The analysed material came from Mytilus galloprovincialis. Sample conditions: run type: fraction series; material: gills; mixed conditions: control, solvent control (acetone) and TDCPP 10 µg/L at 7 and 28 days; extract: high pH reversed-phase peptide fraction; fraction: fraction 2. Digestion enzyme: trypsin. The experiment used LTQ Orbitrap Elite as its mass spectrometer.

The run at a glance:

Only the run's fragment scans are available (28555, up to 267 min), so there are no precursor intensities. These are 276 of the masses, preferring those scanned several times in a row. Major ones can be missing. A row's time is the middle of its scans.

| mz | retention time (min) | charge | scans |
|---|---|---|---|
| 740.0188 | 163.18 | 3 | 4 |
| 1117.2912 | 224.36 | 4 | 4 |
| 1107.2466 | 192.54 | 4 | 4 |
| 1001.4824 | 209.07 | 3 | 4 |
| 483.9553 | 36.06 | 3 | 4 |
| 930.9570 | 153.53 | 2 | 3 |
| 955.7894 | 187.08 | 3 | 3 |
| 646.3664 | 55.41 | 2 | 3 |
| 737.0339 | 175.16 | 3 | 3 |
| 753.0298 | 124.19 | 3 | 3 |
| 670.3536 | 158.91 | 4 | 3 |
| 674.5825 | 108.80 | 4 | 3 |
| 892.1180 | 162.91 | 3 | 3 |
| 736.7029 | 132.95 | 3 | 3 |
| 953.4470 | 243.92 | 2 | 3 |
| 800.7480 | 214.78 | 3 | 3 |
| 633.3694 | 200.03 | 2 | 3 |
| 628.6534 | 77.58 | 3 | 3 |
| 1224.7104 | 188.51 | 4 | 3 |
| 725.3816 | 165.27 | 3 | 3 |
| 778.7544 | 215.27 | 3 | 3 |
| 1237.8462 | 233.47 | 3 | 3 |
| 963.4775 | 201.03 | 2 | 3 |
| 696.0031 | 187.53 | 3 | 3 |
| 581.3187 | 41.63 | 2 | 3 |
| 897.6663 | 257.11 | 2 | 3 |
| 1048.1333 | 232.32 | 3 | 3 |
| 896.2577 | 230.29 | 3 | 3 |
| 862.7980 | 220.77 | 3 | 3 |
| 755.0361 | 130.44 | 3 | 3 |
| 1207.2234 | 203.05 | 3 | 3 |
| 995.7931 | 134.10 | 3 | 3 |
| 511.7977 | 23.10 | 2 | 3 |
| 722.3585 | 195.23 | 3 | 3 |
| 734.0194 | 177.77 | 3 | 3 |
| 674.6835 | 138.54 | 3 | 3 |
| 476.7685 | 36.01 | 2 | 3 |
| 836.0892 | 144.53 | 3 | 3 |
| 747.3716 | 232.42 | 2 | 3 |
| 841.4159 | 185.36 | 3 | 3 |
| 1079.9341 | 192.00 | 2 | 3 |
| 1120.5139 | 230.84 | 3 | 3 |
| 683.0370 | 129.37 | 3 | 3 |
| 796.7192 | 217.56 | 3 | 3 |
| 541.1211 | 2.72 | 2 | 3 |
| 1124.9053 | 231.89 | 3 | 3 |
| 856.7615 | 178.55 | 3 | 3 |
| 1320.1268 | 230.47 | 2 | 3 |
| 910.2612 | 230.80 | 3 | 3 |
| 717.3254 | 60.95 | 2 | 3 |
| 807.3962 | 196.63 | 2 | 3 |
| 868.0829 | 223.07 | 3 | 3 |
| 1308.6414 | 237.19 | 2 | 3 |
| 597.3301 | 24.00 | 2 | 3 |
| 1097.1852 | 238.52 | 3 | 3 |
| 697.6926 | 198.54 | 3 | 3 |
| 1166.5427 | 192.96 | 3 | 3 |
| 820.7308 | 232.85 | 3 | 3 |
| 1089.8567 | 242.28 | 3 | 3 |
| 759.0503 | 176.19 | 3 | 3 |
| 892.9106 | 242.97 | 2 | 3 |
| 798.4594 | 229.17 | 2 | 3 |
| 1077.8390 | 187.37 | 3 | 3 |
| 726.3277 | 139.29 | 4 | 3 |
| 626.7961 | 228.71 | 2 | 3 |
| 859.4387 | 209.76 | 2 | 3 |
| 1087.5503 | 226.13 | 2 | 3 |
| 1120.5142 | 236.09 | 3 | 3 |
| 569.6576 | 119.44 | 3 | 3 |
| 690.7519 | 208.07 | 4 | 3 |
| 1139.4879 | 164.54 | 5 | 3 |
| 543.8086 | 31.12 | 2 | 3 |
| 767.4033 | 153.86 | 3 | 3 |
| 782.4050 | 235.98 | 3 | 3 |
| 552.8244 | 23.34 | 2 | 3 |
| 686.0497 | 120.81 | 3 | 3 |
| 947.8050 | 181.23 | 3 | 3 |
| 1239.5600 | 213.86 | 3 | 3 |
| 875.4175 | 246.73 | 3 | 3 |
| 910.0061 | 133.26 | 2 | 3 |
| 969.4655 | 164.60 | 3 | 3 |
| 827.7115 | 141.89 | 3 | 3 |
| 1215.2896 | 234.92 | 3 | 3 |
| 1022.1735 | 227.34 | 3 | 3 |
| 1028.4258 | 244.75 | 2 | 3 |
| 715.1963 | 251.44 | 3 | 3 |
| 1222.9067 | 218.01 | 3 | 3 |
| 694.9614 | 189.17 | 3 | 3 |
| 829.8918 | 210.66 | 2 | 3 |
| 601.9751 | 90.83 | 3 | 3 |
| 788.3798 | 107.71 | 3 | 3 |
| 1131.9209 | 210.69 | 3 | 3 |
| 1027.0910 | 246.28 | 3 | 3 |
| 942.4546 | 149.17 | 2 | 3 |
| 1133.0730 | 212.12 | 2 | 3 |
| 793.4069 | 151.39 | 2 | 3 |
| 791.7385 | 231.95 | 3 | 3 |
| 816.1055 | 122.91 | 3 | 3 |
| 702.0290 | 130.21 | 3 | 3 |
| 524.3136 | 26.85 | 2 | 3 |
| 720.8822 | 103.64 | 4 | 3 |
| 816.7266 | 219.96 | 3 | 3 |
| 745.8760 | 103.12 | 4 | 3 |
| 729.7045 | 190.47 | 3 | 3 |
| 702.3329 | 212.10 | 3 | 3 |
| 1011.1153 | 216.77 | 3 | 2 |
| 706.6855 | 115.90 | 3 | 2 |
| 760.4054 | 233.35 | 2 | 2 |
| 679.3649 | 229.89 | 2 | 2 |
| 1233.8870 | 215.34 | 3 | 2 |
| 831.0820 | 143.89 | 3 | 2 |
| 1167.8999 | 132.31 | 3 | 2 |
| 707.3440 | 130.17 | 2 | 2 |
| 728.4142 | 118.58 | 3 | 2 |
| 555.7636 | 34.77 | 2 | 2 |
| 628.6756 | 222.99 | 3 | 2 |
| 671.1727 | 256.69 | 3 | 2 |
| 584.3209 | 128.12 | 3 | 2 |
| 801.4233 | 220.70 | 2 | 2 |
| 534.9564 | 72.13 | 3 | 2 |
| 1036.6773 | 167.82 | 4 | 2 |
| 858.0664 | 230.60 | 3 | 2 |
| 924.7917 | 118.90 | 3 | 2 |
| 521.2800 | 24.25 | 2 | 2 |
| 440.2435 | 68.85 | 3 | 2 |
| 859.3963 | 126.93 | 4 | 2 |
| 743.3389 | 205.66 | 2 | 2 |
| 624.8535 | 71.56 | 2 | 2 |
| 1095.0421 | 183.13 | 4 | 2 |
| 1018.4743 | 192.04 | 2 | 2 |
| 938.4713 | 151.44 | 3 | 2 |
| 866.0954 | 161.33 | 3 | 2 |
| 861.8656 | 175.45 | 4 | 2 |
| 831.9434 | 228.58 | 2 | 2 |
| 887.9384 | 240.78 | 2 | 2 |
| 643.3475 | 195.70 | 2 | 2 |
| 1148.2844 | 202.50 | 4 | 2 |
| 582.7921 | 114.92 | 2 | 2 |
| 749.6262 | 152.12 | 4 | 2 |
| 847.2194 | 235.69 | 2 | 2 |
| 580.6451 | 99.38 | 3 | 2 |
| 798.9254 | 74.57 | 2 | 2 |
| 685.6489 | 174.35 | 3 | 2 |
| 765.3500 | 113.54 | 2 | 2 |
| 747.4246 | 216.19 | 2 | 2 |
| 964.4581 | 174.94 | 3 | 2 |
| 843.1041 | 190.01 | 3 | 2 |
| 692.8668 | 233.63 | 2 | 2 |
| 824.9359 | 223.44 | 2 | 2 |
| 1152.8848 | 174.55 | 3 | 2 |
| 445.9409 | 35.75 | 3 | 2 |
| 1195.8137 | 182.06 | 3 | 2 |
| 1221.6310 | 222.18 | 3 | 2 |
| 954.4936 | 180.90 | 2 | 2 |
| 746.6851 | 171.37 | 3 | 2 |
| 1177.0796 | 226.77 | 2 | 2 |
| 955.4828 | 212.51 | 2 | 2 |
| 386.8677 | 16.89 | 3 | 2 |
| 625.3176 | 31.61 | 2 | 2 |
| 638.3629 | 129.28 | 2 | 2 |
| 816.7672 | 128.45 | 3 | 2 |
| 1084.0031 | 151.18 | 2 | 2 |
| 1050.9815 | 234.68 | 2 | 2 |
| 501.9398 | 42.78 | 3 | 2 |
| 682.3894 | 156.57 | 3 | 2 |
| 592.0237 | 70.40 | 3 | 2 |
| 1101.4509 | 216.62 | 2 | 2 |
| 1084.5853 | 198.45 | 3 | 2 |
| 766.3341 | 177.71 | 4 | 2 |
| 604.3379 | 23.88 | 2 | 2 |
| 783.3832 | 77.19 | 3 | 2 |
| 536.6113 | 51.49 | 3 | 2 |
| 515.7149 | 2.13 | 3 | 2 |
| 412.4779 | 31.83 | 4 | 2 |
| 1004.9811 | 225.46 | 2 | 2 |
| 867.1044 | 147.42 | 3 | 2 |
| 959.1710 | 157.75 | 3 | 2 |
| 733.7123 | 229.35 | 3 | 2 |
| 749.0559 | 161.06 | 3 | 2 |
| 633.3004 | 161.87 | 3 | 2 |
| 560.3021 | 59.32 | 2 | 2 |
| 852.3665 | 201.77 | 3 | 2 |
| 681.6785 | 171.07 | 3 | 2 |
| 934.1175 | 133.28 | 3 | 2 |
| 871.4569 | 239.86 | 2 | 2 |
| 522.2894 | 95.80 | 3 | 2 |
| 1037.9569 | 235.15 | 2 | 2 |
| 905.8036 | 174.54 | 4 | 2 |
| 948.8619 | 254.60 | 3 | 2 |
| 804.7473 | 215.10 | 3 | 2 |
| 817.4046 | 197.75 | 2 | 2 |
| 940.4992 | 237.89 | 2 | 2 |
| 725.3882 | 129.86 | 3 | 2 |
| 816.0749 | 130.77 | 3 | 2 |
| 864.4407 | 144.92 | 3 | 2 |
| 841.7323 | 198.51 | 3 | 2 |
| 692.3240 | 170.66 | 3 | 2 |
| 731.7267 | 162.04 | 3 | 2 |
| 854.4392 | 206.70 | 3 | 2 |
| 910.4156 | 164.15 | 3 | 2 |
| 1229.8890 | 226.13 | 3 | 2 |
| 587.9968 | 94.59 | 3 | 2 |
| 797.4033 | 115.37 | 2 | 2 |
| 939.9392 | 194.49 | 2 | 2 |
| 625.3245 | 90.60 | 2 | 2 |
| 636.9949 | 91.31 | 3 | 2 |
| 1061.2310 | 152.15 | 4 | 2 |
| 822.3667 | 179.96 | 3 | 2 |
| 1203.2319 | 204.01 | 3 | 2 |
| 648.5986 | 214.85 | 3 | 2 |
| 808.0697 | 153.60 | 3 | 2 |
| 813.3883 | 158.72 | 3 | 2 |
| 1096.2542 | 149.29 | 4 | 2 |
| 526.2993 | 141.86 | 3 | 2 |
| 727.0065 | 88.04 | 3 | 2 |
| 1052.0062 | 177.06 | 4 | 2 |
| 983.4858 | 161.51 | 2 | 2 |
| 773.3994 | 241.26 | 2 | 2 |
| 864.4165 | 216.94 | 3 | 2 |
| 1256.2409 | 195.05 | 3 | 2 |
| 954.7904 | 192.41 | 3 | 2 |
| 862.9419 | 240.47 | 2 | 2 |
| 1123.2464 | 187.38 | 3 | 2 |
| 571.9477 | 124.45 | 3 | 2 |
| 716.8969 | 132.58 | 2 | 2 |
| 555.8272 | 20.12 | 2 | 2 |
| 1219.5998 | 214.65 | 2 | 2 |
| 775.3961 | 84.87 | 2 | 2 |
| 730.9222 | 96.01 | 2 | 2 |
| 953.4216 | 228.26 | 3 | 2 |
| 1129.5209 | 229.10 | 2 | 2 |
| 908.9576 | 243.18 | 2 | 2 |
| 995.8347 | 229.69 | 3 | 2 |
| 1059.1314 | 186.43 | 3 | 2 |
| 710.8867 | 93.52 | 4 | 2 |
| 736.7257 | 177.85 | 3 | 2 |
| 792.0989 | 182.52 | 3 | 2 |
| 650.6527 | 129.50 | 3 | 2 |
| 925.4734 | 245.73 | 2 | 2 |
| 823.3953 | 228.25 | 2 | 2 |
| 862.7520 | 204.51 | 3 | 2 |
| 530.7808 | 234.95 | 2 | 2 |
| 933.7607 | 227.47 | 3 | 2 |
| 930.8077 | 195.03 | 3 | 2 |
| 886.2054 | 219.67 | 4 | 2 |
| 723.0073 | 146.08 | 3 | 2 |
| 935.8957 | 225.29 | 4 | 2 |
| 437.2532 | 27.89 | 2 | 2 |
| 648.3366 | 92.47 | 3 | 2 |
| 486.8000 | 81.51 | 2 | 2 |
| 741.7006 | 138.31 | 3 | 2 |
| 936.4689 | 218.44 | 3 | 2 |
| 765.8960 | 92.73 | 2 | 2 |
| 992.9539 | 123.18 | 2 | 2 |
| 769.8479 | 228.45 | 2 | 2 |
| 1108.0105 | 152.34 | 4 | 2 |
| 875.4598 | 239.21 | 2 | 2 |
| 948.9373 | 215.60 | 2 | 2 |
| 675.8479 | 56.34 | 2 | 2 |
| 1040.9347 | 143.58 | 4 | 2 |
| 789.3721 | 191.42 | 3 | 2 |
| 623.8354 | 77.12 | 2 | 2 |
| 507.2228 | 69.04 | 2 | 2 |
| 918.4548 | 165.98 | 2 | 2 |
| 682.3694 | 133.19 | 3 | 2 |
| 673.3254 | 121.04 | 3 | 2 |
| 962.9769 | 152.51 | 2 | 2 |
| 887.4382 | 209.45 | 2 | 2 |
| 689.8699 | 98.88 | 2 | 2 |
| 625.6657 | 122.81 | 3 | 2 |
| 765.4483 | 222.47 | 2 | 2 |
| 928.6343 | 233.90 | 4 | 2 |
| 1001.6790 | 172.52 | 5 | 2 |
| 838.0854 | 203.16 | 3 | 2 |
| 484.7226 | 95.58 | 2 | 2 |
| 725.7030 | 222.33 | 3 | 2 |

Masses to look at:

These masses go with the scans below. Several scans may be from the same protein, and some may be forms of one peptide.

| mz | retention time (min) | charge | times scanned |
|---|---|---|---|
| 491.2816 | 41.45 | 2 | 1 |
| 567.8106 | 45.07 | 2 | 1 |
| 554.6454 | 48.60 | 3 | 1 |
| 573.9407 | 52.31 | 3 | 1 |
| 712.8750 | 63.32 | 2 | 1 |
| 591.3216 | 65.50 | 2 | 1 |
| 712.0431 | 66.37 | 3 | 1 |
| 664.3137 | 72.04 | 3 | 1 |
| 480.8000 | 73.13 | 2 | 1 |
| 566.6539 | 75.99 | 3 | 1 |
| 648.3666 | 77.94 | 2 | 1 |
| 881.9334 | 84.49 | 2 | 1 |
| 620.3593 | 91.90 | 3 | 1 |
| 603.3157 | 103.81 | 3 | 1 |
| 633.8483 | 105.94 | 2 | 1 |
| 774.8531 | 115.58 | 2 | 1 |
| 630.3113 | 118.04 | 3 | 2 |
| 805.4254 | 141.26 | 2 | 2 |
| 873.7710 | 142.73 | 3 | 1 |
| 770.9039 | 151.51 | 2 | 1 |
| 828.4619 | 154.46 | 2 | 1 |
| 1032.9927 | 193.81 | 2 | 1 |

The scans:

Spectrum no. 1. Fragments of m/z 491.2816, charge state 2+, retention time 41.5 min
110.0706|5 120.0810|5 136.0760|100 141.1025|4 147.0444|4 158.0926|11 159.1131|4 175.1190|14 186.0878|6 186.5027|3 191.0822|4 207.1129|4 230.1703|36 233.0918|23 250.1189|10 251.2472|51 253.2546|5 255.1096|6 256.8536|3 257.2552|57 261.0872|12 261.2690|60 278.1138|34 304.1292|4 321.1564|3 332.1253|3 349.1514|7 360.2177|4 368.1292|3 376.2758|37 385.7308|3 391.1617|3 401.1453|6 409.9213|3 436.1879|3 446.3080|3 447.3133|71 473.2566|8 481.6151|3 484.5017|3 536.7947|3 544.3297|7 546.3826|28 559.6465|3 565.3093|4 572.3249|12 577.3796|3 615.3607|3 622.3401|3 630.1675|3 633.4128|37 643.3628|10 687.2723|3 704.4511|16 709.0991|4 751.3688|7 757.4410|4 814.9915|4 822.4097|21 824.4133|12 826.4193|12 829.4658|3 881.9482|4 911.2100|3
Peptide: YNASVAK[TMT6plex] - 0.98
Source protein: Calpain, invertebrate (MGAL_10B085742, A0A8B6BV54)
Peak assignments: y1 (376.2758), y2 (447.3133), y3 (546.3826), y4 (633.4128), y5 (704.4511), b2 (278.1138), b3 (349.1514), b4 (436.1879), b2-NH3 (261.0872), b3-NH3 (332.1253), a2 (250.1189), a3 (321.1564), NA-CO internal (158.0926), NA internal (186.0878), imm Y (136.0760), intact tag (230.1703)

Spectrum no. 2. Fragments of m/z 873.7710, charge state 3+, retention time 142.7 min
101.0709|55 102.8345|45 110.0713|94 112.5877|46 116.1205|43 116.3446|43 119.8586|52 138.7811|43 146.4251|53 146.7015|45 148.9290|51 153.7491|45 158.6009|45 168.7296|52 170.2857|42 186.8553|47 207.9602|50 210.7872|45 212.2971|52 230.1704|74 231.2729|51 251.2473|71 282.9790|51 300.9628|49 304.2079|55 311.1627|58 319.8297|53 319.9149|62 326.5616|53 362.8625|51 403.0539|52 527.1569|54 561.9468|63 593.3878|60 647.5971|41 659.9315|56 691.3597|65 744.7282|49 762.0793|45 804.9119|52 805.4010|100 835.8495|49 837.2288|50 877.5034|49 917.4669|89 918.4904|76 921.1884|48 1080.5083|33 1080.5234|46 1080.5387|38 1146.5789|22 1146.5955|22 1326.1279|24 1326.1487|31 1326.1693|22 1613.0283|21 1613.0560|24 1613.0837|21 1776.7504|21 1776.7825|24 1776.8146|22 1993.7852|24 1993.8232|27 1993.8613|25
Peptide: [TMT6plex]-QFADNLVEQQHYAVNEITDR - 0.90
Source protein: Spectrin beta (MGAL_10B013997, A0A8B6ERW8)
Peak assignments: y8 (917.4669), y9 (1080.5387), b4 (691.3597), b5 (805.4010), b6 (918.4904), b8 (1146.5955), imm Q (101.0709), imm H (110.0713), intact tag (230.1704)

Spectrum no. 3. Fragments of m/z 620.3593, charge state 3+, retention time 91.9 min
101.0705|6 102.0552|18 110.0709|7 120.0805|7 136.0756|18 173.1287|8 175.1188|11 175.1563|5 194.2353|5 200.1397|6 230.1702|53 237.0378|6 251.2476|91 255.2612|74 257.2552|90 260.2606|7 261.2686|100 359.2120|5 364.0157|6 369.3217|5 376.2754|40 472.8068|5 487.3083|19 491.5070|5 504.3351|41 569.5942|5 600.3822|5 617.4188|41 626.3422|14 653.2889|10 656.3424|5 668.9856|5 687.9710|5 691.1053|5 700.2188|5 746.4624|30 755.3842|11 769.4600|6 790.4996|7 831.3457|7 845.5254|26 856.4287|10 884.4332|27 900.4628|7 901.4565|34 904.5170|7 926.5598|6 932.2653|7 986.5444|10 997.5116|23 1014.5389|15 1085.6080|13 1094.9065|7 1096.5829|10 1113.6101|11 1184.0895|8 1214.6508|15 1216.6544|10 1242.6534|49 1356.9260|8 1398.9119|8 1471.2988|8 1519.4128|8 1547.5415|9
Peptide: [TMT6plex]-QREEEIVELQK[TMT6plex] - 0.95
Source protein: Coiled-coil domain-containing protein 77 (MGAL_10B021241, A0A8B6HGY0)
Peak assignments: y1 (376.2754), y2 (504.3351), y3 (617.4188), y4 (746.4624), y5 (845.5254), b5 (901.4565), b6 (1014.5389), b7 (1113.6101), b8 (1242.6534), y2-NH3 (487.3083), b3-NH3 (626.3422), b4-NH3 (755.3842), b5-NH3 (884.4332), b6-NH3 (997.5116), b7-NH3 (1096.5829), a6 (986.5444), a7 (1085.6080), a8 (1214.6508), imm Q (101.0705), imm E (102.0552), intact tag (230.1702)

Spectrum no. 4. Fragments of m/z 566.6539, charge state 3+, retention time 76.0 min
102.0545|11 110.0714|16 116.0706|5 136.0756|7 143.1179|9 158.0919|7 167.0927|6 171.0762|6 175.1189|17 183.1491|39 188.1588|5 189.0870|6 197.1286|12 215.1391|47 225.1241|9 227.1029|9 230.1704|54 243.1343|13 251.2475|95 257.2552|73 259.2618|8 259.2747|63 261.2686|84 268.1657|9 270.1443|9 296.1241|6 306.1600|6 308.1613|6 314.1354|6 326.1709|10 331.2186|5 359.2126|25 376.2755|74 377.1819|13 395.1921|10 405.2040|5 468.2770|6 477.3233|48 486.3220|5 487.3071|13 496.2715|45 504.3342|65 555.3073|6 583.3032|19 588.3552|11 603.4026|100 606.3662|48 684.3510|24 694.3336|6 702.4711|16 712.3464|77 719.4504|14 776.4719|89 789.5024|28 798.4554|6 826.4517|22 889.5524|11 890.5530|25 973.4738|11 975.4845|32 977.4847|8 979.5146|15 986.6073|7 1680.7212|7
Peptide: [TMT6plex]-EHSEPIGLETK[TMT6plex] - 0.99
Source protein: Methenyltetrahydrofolate synthase domain-containing protein (MGAL_10B085656, A0A8B6HRA5)
Peak assignments: y1 (376.2755), y2 (477.3233), y3 (606.3662), y4 (719.4504), y5 (776.4719), y6 (889.5524), y7 (986.6073), b1 (359.2126), b2 (496.2715), b3 (583.3032), b4 (712.3464), b5++ (405.2040), y3-H2O (588.3552), b4-H2O (694.3336), a1 (331.2186), a2 (468.2770), a3 (555.3073), a4 (684.3510), PIG internal (268.1657), SEP-H2O internal (296.1241), SEP internal (314.1354), imm E (102.0545), imm H (110.0714), intact tag (230.1704)

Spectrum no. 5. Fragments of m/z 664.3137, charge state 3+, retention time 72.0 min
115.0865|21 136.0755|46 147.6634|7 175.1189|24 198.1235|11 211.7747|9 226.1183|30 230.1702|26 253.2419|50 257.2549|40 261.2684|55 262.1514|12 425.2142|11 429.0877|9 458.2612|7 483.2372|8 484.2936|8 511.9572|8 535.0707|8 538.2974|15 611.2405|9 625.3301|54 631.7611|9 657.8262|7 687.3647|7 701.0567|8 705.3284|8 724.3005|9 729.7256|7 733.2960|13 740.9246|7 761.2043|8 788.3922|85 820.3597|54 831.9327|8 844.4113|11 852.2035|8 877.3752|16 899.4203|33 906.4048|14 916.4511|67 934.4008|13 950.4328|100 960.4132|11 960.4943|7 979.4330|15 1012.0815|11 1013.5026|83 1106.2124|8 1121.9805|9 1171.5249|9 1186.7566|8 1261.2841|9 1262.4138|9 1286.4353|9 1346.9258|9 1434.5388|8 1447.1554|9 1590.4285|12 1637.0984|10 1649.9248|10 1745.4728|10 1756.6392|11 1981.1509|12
Peptide: VYRDGNDGTPQYSLYSR - 0.99
Source protein: Outer dense fiber protein 3 (MGAL_10B080979, A0A8B6DGA0)
Peak assignments: y1 (175.1189), y2 (262.1514), y3 (425.2142), y4 (538.2974), y5 (625.3301), y6 (788.3922), y7 (916.4511), y8 (1013.5026), b6 (705.3284), b7 (820.3597), b8 (877.3752), y7-NH3 (899.4203), b9-H2O (960.4132), PQ-CO internal (198.1235), PQ internal (226.1183), imm Y (136.0755)

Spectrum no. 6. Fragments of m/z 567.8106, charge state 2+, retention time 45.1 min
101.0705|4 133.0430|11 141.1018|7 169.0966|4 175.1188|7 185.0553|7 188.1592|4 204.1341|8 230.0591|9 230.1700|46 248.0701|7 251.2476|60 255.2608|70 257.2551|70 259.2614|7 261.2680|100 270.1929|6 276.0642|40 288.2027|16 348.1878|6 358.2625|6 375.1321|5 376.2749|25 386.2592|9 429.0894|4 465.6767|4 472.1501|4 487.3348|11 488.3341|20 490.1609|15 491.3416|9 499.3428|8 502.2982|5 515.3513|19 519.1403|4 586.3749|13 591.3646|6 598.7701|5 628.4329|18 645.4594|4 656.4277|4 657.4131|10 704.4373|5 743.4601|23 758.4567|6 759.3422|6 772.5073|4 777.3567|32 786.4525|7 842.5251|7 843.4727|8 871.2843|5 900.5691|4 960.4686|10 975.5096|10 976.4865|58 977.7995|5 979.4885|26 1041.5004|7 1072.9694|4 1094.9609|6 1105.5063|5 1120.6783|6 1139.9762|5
Peptide: C[Carbamidomethyl]DVDIRK[TMT6plex] - 0.80
Source protein: Actin (MGAL_10B092169A, A0A8B6GYR0), if the peptide is right
Peak assignments: y1 (376.2749), y3 (645.4594), b2 (276.0642), b3 (375.1321), b4 (490.1609), b6 (759.3422), y1-H2O (358.2625), y2-NH3 (515.3513), y3-NH3 (628.4329), y4-NH3 (743.4601), y5-NH3 (842.5251), b4-H2O (472.1501), a1 (133.0430), a2 (248.0701), intact tag (230.1700)

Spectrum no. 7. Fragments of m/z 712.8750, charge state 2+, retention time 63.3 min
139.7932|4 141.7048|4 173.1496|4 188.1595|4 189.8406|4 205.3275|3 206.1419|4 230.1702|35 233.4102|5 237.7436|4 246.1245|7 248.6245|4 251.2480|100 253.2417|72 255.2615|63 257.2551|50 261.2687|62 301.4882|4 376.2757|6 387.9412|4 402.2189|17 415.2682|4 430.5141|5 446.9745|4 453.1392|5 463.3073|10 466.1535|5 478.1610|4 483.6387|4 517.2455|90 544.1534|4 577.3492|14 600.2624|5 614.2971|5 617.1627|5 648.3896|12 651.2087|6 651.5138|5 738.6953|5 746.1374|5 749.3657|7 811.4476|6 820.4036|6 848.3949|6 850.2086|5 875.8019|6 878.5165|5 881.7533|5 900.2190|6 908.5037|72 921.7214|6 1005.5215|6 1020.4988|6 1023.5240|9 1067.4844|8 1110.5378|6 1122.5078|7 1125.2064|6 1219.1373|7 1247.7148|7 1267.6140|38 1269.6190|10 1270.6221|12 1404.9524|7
Peptide: [TMT6plex]-GDDPYANSK[TMT6plex] - 0.98
Source protein: Dynein axonemal heavy chain 7 (MGAL_10B016039, A0A8B6FCI2)
Peak assignments: y1 (376.2757), y2 (463.3073), y3 (577.3492), y4 (648.3896), y5 (811.4476), y6 (908.5037), y7 (1023.5240), b2 (402.2189), b3 (517.2455), b4 (614.2971), b6 (848.3949), y7-H2O (1005.5215), a6 (820.4036), intact tag (230.1702)

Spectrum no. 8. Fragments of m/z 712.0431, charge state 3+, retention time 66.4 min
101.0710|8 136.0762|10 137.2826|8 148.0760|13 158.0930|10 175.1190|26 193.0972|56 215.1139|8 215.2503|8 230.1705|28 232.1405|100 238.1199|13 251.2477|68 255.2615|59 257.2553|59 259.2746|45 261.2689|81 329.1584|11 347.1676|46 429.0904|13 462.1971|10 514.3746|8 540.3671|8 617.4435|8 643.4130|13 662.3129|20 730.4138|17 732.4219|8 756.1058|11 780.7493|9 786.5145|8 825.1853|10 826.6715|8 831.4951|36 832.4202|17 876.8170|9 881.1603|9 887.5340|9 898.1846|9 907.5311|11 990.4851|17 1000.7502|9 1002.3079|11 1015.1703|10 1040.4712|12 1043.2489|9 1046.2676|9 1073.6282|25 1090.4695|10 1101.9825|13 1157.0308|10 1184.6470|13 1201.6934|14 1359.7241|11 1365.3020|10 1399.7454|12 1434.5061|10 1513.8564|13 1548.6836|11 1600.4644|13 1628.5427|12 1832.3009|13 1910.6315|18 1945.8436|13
Peptide: [TMT6plex]-K[TMT6plex]ANDQESAGITVDN[Deamidated]GR - 0.99
Source protein: Spectrin beta (MGAL_10B013997, A0A8B6ERW8)
Peak assignments: y1 (175.1190), y2 (232.1405), y3 (347.1676), y4 (462.1971), y6 (662.3129), y8 (832.4202), y10 (990.4851), b4 (887.5340), b9 (1359.7241), y1-NH3 (158.0930), y2-NH3 (215.1139), y3-H2O (329.1584), imm Q (101.0710), intact tag (230.1705)

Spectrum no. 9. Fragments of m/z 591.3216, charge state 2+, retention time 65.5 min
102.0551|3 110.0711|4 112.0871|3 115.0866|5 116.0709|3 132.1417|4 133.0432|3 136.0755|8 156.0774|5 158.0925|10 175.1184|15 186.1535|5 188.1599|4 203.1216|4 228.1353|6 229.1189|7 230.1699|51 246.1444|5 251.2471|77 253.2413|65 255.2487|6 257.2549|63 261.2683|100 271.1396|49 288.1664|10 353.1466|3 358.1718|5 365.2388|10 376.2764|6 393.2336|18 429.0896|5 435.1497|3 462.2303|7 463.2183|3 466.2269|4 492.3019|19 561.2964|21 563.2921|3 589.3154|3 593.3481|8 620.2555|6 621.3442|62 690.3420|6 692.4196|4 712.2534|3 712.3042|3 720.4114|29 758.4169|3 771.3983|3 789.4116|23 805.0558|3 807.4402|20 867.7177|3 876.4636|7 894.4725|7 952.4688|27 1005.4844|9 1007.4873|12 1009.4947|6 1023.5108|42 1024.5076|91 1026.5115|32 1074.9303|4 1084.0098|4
Peptide: [TMT6plex]-YVEVSSP[Oxidation]R - 0.90
Source protein: Metalloendopeptidase (MGAL_10B089820, A0A8B6E910)
Peak assignments: y1 (175.1184), y2 (288.1664), y4 (462.2303), y5 (561.2964), y6 (690.3420), y7 (789.4116), b1 (393.2336), b2 (492.3019), b3 (621.3442), b4 (720.4114), b5 (807.4402), b6 (894.4725), y1-NH3 (158.0925), y2-NH3 (271.1396), y3-NH3 (358.1718), y7-H2O (771.3983), b6-H2O (876.4636), a1 (365.2388), a3 (593.3481), a4 (692.4196), imm E (102.0551), imm R-NH3 (112.0871), imm Y (136.0755), intact tag (230.1699)

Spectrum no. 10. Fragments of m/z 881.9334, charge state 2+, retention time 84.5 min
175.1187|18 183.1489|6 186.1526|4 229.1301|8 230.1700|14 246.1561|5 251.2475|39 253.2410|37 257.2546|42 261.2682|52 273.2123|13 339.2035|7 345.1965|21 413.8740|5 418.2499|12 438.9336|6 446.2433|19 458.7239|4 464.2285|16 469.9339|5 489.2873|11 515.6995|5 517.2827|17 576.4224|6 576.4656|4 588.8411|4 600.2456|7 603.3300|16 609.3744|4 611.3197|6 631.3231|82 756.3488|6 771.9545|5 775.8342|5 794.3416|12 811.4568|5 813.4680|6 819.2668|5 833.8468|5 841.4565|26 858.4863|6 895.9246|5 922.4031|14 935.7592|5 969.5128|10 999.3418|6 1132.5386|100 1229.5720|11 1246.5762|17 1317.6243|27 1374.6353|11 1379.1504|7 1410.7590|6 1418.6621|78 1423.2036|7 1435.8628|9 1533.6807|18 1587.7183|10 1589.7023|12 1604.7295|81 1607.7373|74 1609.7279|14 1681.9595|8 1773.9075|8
Peptide: [TMT6plex]-DTANPLQSNESMAR - 0.99
Source protein: SH3 domain-containing protein (MGAL_10B073607, A0A8B6HA24)
Peak assignments: y1 (175.1187), y2 (246.1561), y4 (464.2285), y7 (794.3416), y8 (922.4031), y10 (1132.5386), y11 (1246.5762), y12 (1317.6243), y13 (1418.6621), b1 (345.1965), b2 (446.2433), b3 (517.2827), b4 (631.3231), b6 (841.4565), b7 (969.5128), y2-NH3 (229.1301), y11-NH3 (1229.5720), a2 (418.2499), a3 (489.2873), a4 (603.3300), a6 (813.4680), PLQ internal (339.2035), intact tag (230.1700)

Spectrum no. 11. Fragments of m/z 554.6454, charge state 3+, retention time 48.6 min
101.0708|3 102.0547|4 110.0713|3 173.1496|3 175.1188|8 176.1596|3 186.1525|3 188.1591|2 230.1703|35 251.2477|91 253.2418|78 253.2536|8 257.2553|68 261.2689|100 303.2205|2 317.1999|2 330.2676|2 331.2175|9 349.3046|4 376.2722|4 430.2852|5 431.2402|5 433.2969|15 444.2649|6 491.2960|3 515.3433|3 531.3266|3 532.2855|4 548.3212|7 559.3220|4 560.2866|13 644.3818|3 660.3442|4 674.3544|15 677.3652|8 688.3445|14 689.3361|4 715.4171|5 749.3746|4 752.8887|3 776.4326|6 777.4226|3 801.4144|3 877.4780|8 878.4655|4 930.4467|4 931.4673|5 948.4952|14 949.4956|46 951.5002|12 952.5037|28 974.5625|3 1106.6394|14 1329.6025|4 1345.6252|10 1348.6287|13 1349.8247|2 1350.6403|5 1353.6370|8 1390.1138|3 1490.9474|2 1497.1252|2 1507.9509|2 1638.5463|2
Peptide: [TMT6plex]-SNEQLEAEK[TMT6plex]R - 0.90
Source protein: Nucleoprotein TPR (MGAL_10B042944, A0A8B6CXG1)
Peak assignments: y1 (175.1188), y3++ (331.2175), b1 (317.1999), b2 (431.2402), b3 (560.2866), b4 (688.3445), b5 (801.4144), y2-NH3 (515.3433), y3-NH3 (644.3818), y4-NH3 (715.4171), a3 (532.2855), imm Q (101.0708), imm E (102.0547), intact tag (230.1703)

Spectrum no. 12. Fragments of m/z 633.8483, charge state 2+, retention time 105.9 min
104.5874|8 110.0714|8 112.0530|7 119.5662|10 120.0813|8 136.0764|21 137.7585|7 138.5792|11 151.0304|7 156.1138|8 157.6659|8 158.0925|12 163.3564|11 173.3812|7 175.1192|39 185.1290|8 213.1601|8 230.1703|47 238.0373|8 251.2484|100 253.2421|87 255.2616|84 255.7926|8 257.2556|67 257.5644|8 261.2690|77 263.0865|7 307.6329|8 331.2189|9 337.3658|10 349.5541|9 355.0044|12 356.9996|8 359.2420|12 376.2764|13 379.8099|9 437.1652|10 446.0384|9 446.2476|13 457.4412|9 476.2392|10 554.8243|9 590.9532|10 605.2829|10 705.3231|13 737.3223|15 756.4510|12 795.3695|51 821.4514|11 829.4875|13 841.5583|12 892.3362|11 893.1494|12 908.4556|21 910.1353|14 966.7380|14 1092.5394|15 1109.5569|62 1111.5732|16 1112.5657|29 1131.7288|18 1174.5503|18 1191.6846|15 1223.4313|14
Peptide: [TMT6plex]-TDADYIALR - 0.45
Source protein: Uncharacterized protein (MGAL_10B032638, A0A8B6GHY1), if the peptide is right
Peak assignments: y1 (175.1192), y3 (359.2420), y7 (821.4514), b1 (331.2189), b2 (446.2476), b5 (795.3695), b6 (908.4556), y1-NH3 (158.0925), imm Y (136.0764), intact tag (230.1703)

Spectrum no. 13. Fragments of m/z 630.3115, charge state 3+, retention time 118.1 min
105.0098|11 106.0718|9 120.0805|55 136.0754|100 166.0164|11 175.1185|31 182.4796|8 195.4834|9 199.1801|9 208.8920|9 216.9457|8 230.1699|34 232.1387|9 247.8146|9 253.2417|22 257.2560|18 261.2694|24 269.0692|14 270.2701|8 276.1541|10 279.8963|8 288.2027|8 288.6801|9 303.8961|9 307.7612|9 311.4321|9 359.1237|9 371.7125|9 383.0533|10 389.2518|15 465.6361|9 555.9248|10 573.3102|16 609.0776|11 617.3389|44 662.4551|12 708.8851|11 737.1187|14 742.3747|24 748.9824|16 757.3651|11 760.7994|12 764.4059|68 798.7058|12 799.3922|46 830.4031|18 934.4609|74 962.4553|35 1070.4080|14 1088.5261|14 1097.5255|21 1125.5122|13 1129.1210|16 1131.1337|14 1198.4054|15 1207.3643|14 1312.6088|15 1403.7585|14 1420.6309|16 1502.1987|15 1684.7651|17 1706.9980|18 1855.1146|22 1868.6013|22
Peptide: LLDREDGYYFNNLTR - 0.99
Source protein: SH3 domain-containing protein (MGAL_10B073607, A0A8B6HA24)
Peak assignments: y1 (175.1185), y3 (389.2518), y5 (617.3389), y6 (764.4059), b6 (742.3747), b7 (799.3922), b8 (962.4553), b9 (1125.5122), a2 (199.1801), a8 (934.4609), a9 (1097.5255), imm F (120.0805), imm Y (136.0754)

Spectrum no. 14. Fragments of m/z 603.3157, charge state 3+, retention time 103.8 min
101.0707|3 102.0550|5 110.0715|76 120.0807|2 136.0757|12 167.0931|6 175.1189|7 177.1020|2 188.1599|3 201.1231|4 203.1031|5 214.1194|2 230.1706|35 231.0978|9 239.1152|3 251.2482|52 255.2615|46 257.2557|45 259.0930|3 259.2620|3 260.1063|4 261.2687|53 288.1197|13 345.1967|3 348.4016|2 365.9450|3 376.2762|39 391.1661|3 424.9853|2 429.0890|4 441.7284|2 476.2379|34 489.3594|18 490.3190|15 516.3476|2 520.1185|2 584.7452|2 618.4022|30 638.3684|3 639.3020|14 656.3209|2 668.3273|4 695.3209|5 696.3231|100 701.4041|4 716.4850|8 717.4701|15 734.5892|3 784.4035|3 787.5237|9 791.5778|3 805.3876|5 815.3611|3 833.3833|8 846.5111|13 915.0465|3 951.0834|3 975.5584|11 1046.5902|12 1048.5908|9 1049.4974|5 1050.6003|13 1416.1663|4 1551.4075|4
Peptide: [TMT6plex]-MDYGHEEVELK[TMT6plex] - 0.99
Source protein: Glutamate synthase (NADPH/NADH) (MGAL_10B036620, A0A8B6CAD4)
Peak assignments: y1 (376.2762), y2 (489.3594), y3 (618.4022), y4 (717.4701), y5 (846.5111), y6 (975.5584), b2 (476.2379), b3 (639.3020), b4 (696.3231), b5 (833.3833), a4 (668.3273), a5 (805.3876), EE-CO internal (231.0978), EE internal (259.0930), imm E (102.0550), imm H (110.0715), imm Y (136.0757), intact tag (230.1706)

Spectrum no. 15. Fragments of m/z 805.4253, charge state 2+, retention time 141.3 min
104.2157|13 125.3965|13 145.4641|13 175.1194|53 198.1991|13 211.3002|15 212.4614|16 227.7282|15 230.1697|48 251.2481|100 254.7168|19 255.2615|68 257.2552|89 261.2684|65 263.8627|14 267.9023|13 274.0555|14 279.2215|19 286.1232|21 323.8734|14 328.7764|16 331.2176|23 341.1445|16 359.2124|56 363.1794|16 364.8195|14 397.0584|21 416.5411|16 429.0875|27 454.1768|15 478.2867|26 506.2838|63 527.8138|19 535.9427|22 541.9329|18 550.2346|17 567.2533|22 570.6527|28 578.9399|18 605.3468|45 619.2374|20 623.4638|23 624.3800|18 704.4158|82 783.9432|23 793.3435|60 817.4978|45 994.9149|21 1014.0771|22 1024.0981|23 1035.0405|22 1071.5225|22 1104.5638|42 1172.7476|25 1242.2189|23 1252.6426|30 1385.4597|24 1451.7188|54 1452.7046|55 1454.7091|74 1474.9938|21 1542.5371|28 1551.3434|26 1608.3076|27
Peptide: [TMT6plex]-EFVVIPENYDR - 0.99
Source protein: glucose-6-phosphate 1-epimerase (MGAL_10B009087, A0A8B6ES54)
Peak assignments: y1 (175.1194), y4 (567.2533), y6 (793.3435), y9 (1104.5638), b1 (359.2124), b2 (506.2838), b3 (605.3468), b4 (704.4158), b5 (817.4978), a1 (331.2176), a2 (478.2867), PEN internal (341.1445), PENYD internal (619.2374), intact tag (230.1697)

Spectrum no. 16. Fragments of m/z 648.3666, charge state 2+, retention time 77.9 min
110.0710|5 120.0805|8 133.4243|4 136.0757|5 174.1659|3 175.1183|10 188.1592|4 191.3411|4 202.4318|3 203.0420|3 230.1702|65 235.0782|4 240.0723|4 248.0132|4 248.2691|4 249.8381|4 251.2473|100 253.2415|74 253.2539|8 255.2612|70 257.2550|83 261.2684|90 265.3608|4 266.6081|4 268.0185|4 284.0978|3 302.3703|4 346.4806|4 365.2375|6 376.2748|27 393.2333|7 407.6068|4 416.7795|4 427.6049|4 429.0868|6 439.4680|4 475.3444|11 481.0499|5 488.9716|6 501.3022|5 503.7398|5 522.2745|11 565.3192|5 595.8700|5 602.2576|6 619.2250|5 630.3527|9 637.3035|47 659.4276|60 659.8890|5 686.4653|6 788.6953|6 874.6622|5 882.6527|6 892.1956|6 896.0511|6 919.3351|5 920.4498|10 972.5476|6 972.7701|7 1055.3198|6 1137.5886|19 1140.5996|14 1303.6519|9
Peptide: [TMT6plex]-YEDPSVK[TMT6plex] - 0.40
Source protein: Costars domain-containing protein (MGAL_10B008915, A0A8B6CYP4), if the peptide is right
Peak assignments: y1 (376.2748), y2 (475.3444), y4 (659.4276), b1 (393.2333), b2 (522.2745), b3 (637.3035), b6 (920.4498), a1 (365.2375), imm Y (136.0757), intact tag (230.1702)

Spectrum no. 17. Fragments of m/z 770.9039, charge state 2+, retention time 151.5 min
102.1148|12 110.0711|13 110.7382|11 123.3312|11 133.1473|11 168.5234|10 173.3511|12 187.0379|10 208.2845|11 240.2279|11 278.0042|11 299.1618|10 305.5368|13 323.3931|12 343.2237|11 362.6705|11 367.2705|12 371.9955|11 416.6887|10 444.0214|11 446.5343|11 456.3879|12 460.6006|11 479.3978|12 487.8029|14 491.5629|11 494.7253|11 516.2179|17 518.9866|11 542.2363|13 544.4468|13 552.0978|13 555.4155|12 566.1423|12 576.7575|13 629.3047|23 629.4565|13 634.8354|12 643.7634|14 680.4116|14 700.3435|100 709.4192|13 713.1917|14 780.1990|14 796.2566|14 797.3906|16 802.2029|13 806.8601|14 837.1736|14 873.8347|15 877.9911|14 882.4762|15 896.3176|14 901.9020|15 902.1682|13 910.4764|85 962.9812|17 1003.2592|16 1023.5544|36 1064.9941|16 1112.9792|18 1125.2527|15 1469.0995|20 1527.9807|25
Peptide: HSQYLAPLIIAEAD - 0.60
Source protein: Outer dense fiber protein 3 (MGAL_10B080979, A0A8B6DGA0), if the peptide is right
Peak assignments: b4 (516.2179), b5 (629.3047), b6 (700.3435), b7 (797.3906), b8 (910.4764), b9 (1023.5544), a8 (882.4762), imm H (110.0711)

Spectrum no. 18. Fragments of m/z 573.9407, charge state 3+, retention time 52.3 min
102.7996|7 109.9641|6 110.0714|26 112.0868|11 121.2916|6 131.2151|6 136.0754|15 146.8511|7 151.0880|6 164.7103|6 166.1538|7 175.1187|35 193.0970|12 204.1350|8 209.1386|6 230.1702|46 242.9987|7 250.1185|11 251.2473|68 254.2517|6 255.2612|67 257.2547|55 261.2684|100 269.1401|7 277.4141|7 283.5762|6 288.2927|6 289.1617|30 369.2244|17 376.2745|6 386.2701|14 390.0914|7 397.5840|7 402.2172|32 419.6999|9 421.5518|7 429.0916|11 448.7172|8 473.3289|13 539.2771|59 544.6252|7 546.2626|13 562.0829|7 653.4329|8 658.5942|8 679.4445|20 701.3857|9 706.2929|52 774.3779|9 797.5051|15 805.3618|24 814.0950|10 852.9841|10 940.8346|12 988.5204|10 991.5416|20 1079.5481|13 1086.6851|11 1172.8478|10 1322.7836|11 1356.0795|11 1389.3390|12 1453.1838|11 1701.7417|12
Peptide: [TMT6plex]-GDHVNYVC[Carbamidomethyl]AADNR - 0.95
Source protein: RING-type domain-containing protein (MGAL_10B019817, A0A8B6FJH6)
Peak assignments: y1 (175.1187), y2 (289.1617), y5 (546.2626), y6 (706.2929), y7 (805.3618), b2 (402.2172), b3 (539.2771), imm H (110.0714), imm R-NH3 (112.0868), imm Y (136.0754), intact tag (230.1702)

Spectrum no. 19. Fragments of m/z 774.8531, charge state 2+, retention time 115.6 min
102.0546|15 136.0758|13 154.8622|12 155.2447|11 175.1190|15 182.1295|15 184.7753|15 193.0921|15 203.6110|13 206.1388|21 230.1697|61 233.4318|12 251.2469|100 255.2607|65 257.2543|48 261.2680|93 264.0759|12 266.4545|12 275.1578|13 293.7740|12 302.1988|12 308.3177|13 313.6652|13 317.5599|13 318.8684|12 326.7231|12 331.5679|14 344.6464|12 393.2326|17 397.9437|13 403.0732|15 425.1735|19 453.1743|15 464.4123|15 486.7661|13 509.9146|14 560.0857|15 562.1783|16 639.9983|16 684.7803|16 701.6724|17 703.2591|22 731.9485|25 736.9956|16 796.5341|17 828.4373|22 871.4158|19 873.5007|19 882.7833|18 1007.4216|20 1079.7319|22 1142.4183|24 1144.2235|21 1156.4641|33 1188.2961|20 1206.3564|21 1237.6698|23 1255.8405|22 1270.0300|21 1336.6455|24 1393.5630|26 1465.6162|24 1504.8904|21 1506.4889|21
Peptide: [TMT6plex]-YYWEEENMR - 0.25
Source protein: Dynein axonemal heavy chain 7 (MGAL_10B016039, A0A8B6FCI2), if the peptide is right
Peak assignments: y1 (175.1190), y8 (1156.4641), b1 (393.2326), b4 (871.4158), imm E (102.0546), imm Y (136.0758), intact tag (230.1697)

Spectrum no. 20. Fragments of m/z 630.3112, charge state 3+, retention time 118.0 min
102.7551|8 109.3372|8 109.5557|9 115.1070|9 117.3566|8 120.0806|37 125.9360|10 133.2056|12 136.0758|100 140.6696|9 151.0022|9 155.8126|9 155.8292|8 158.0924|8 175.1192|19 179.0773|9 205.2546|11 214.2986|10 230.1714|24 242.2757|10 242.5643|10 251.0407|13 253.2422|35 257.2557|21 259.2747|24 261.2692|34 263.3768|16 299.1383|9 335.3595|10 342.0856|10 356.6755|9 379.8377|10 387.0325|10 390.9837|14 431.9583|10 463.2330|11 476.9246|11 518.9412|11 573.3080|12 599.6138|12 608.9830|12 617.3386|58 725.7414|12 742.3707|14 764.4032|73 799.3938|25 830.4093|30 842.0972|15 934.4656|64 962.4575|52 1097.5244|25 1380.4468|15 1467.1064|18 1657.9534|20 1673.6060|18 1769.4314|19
Same precursor as scan 13 and at about the same time. Shared peaks include that scan's b6, b7, b8, y1, y5 and y6.
Peptide: LLDREDGYYFNNLTR - 0.90
Source protein: SH3 domain-containing protein (MGAL_10B073607, A0A8B6HA24)
Peak assignments: y1 (175.1192), y5 (617.3386), y6 (764.4032), b6 (742.3707), b7 (799.3938), b8 (962.4575), y1-NH3 (158.0924), a8 (934.4656), imm F (120.0806), imm Y (136.0758)

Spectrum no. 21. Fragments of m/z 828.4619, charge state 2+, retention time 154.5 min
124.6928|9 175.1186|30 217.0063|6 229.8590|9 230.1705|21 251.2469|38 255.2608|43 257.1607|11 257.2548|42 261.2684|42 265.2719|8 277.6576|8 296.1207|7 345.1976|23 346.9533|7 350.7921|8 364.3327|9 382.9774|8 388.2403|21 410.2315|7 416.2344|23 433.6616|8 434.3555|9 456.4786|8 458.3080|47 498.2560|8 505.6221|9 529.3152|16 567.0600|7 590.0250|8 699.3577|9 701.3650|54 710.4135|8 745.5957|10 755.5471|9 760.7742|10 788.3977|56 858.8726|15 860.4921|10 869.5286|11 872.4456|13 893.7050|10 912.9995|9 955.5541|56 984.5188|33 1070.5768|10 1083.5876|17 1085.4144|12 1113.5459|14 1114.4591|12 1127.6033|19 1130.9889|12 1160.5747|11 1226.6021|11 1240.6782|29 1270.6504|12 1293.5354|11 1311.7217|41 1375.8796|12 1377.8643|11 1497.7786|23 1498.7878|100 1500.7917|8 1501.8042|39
Peptide: [TMT6plex]-DALGDSPVVDAIVR - 0.99
Source protein: RING-type E3 ubiquitin transferase (MGAL_10B063918, A0A8B6CCB1)
Peak assignments: y1 (175.1186), y4 (458.3080), y9 (955.5541), y10 (1070.5768), y11 (1127.6033), y12 (1240.6782), y13 (1311.7217), b1 (345.1976), b2 (416.2344), b3 (529.3152), b5 (701.3650), b6 (788.3977), b8 (984.5188), b9 (1083.5876), y2-NH3 (257.1607), a2 (388.2403), intact tag (230.1705)

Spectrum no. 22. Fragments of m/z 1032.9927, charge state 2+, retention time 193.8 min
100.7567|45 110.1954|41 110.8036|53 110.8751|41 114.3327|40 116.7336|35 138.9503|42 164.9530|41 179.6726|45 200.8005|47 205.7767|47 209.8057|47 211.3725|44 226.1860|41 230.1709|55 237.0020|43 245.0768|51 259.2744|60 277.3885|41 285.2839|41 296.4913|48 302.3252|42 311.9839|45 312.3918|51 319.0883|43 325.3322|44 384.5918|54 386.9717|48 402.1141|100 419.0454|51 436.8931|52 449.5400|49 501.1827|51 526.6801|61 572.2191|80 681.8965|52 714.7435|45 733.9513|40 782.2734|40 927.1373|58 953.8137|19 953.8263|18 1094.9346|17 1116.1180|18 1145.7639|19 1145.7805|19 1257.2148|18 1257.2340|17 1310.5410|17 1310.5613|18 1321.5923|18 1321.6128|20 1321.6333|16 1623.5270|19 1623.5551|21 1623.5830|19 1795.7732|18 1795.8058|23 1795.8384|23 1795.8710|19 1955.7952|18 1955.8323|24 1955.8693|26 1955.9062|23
Peptide: [Acetyl]-DEDVAALVIDNGSGMC[Carbamidomethyl]K[TMT6plex] - 0.40 / [Acetyl]-DEDVAAIVIDNGSGMC[Carbamidomethyl]K[TMT6plex] - 0.20
The sequence fits with Ile and with Leu.
Source protein: Actin (MGAL_10B092169A, A0A8B6GYR0), if the peptide is right
Peak assignments for the first candidate: b3 (402.1141), b4 (501.1827), b5 (572.2191), intact tag (230.1709)

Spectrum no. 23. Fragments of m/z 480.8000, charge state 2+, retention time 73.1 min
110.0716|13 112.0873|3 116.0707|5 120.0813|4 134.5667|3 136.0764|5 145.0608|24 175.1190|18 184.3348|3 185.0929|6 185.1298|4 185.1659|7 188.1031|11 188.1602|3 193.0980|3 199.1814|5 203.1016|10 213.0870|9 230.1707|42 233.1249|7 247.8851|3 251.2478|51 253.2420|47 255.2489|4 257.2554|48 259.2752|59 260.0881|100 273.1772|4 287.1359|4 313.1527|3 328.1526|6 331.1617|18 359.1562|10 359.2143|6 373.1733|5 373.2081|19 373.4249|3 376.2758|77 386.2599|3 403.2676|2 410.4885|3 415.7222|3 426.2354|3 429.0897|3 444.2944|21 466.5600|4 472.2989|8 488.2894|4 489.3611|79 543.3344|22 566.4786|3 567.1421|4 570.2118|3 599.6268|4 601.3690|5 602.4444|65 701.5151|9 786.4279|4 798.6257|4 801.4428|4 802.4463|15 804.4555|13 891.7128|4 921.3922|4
Peptide: SGDVLIK[TMT6plex] - 0.95
Source protein: glucose-6-phosphate 1-epimerase (MGAL_10B009087, A0A8B6ES54)
Peak assignments: y1 (376.2758), y2 (489.3611), y3 (602.4444), y4 (701.5151), b2 (145.0608), b3 (260.0881), b4 (359.1562), a4 (331.1617), intact tag (230.1707)

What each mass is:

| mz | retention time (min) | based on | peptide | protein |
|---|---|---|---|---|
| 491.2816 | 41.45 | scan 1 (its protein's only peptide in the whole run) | YNASVAK[TMT6plex] | Calpain, invertebrate (A0A8B6BV54) (rests on one peptide) |
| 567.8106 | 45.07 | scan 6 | C[Carbamidomethyl]DVDIRK[TMT6plex] (uncertain) | Actin (A0A8B6GYR0), if the peptide is right |
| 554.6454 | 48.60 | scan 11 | [TMT6plex]-SNEQLEAEK[TMT6plex]R | Nucleoprotein TPR (A0A8B6CXG1) |
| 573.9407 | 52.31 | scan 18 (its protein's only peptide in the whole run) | [TMT6plex]-GDHVNYVC[Carbamidomethyl]AADNR | RING-type domain-containing protein (A0A8B6FJH6) (rests on one peptide) |
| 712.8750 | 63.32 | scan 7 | [TMT6plex]-GDDPYANSK[TMT6plex] | Dynein axonemal heavy chain 7 (A0A8B6FCI2) |
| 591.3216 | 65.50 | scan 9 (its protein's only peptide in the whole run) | [TMT6plex]-YVEVSSP[Oxidation]R | Metalloendopeptidase (A0A8B6E910) (rests on one peptide) |
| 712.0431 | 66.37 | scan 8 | [TMT6plex]-K[TMT6plex]ANDQESAGITVDN[Deamidated]GR | Spectrin beta (A0A8B6ERW8) |
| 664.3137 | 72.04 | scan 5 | VYRDGNDGTPQYSLYSR | Outer dense fiber protein 3 (A0A8B6DGA0) |
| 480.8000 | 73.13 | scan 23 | SGDVLIK[TMT6plex] | glucose-6-phosphate 1-epimerase (A0A8B6ES54) |
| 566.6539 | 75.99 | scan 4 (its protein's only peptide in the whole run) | [TMT6plex]-EHSEPIGLETK[TMT6plex] | Methenyltetrahydrofolate synthase domain-containing protein (A0A8B6HRA5) (rests on one peptide) |
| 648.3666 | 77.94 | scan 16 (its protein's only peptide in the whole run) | [TMT6plex]-YEDPSVK[TMT6plex] (only a guess) | Costars domain-containing protein (A0A8B6CYP4), if the peptide is right (rests on one peptide) |
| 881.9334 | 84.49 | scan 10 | [TMT6plex]-DTANPLQSNESMAR | SH3 domain-containing protein (A0A8B6HA24) |
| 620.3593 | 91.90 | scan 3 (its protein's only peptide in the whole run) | [TMT6plex]-QREEEIVELQK[TMT6plex] | Coiled-coil domain-containing protein 77 (A0A8B6HGY0) (rests on one peptide) |
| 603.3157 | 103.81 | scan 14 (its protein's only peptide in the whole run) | [TMT6plex]-MDYGHEEVELK[TMT6plex] | Glutamate synthase (NADPH/NADH) (A0A8B6CAD4) (rests on one peptide) |
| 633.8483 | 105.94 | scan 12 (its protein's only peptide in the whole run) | [TMT6plex]-TDADYIALR (only a guess) | Uncharacterized protein (A0A8B6GHY1), if the peptide is right (rests on one peptide) |
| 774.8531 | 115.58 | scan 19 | [TMT6plex]-YYWEEENMR (only a guess) | Dynein axonemal heavy chain 7 (A0A8B6FCI2), if the peptide is right |
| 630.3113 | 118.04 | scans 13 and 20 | LLDREDGYYFNNLTR | SH3 domain-containing protein (A0A8B6HA24) |
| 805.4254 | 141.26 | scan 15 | [TMT6plex]-EFVVIPENYDR | glucose-6-phosphate 1-epimerase (A0A8B6ES54) |
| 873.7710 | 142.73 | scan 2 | [TMT6plex]-QFADNLVEQQHYAVNEITDR | Spectrin beta (A0A8B6ERW8) |
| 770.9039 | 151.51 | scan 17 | HSQYLAPLIIAEAD (uncertain) | Outer dense fiber protein 3 (A0A8B6DGA0), if the peptide is right |
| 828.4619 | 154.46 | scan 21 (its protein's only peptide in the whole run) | [TMT6plex]-DALGDSPVVDAIVR | RING-type E3 ubiquitin transferase (A0A8B6CCB1) (rests on one peptide) |
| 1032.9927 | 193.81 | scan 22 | [Acetyl]-DEDVAALVIDNGSGMC[Carbamidomethyl]K[TMT6plex] (only a guess) | Actin (A0A8B6GYR0), if the peptide is right |

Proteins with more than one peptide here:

- Scans 2 and 8: 2 peptides of Spectrin beta (MGAL_10B013997, A0A8B6ERW8). These scans cover residues 537-552 and 876-895 of its 1383 residues.
- Scans 10, 13 and 20: 2 peptides of SH3 domain-containing protein (MGAL_10B073607, A0A8B6HA24). These scans cover residues 195-208 and 839-853 of its 916 residues.
- Scans 15 and 23: 2 peptides of glucose-6-phosphate 1-epimerase (MGAL_10B009087, A0A8B6ES54). These scans cover residues 190-200 and 218-224 of its 284 residues.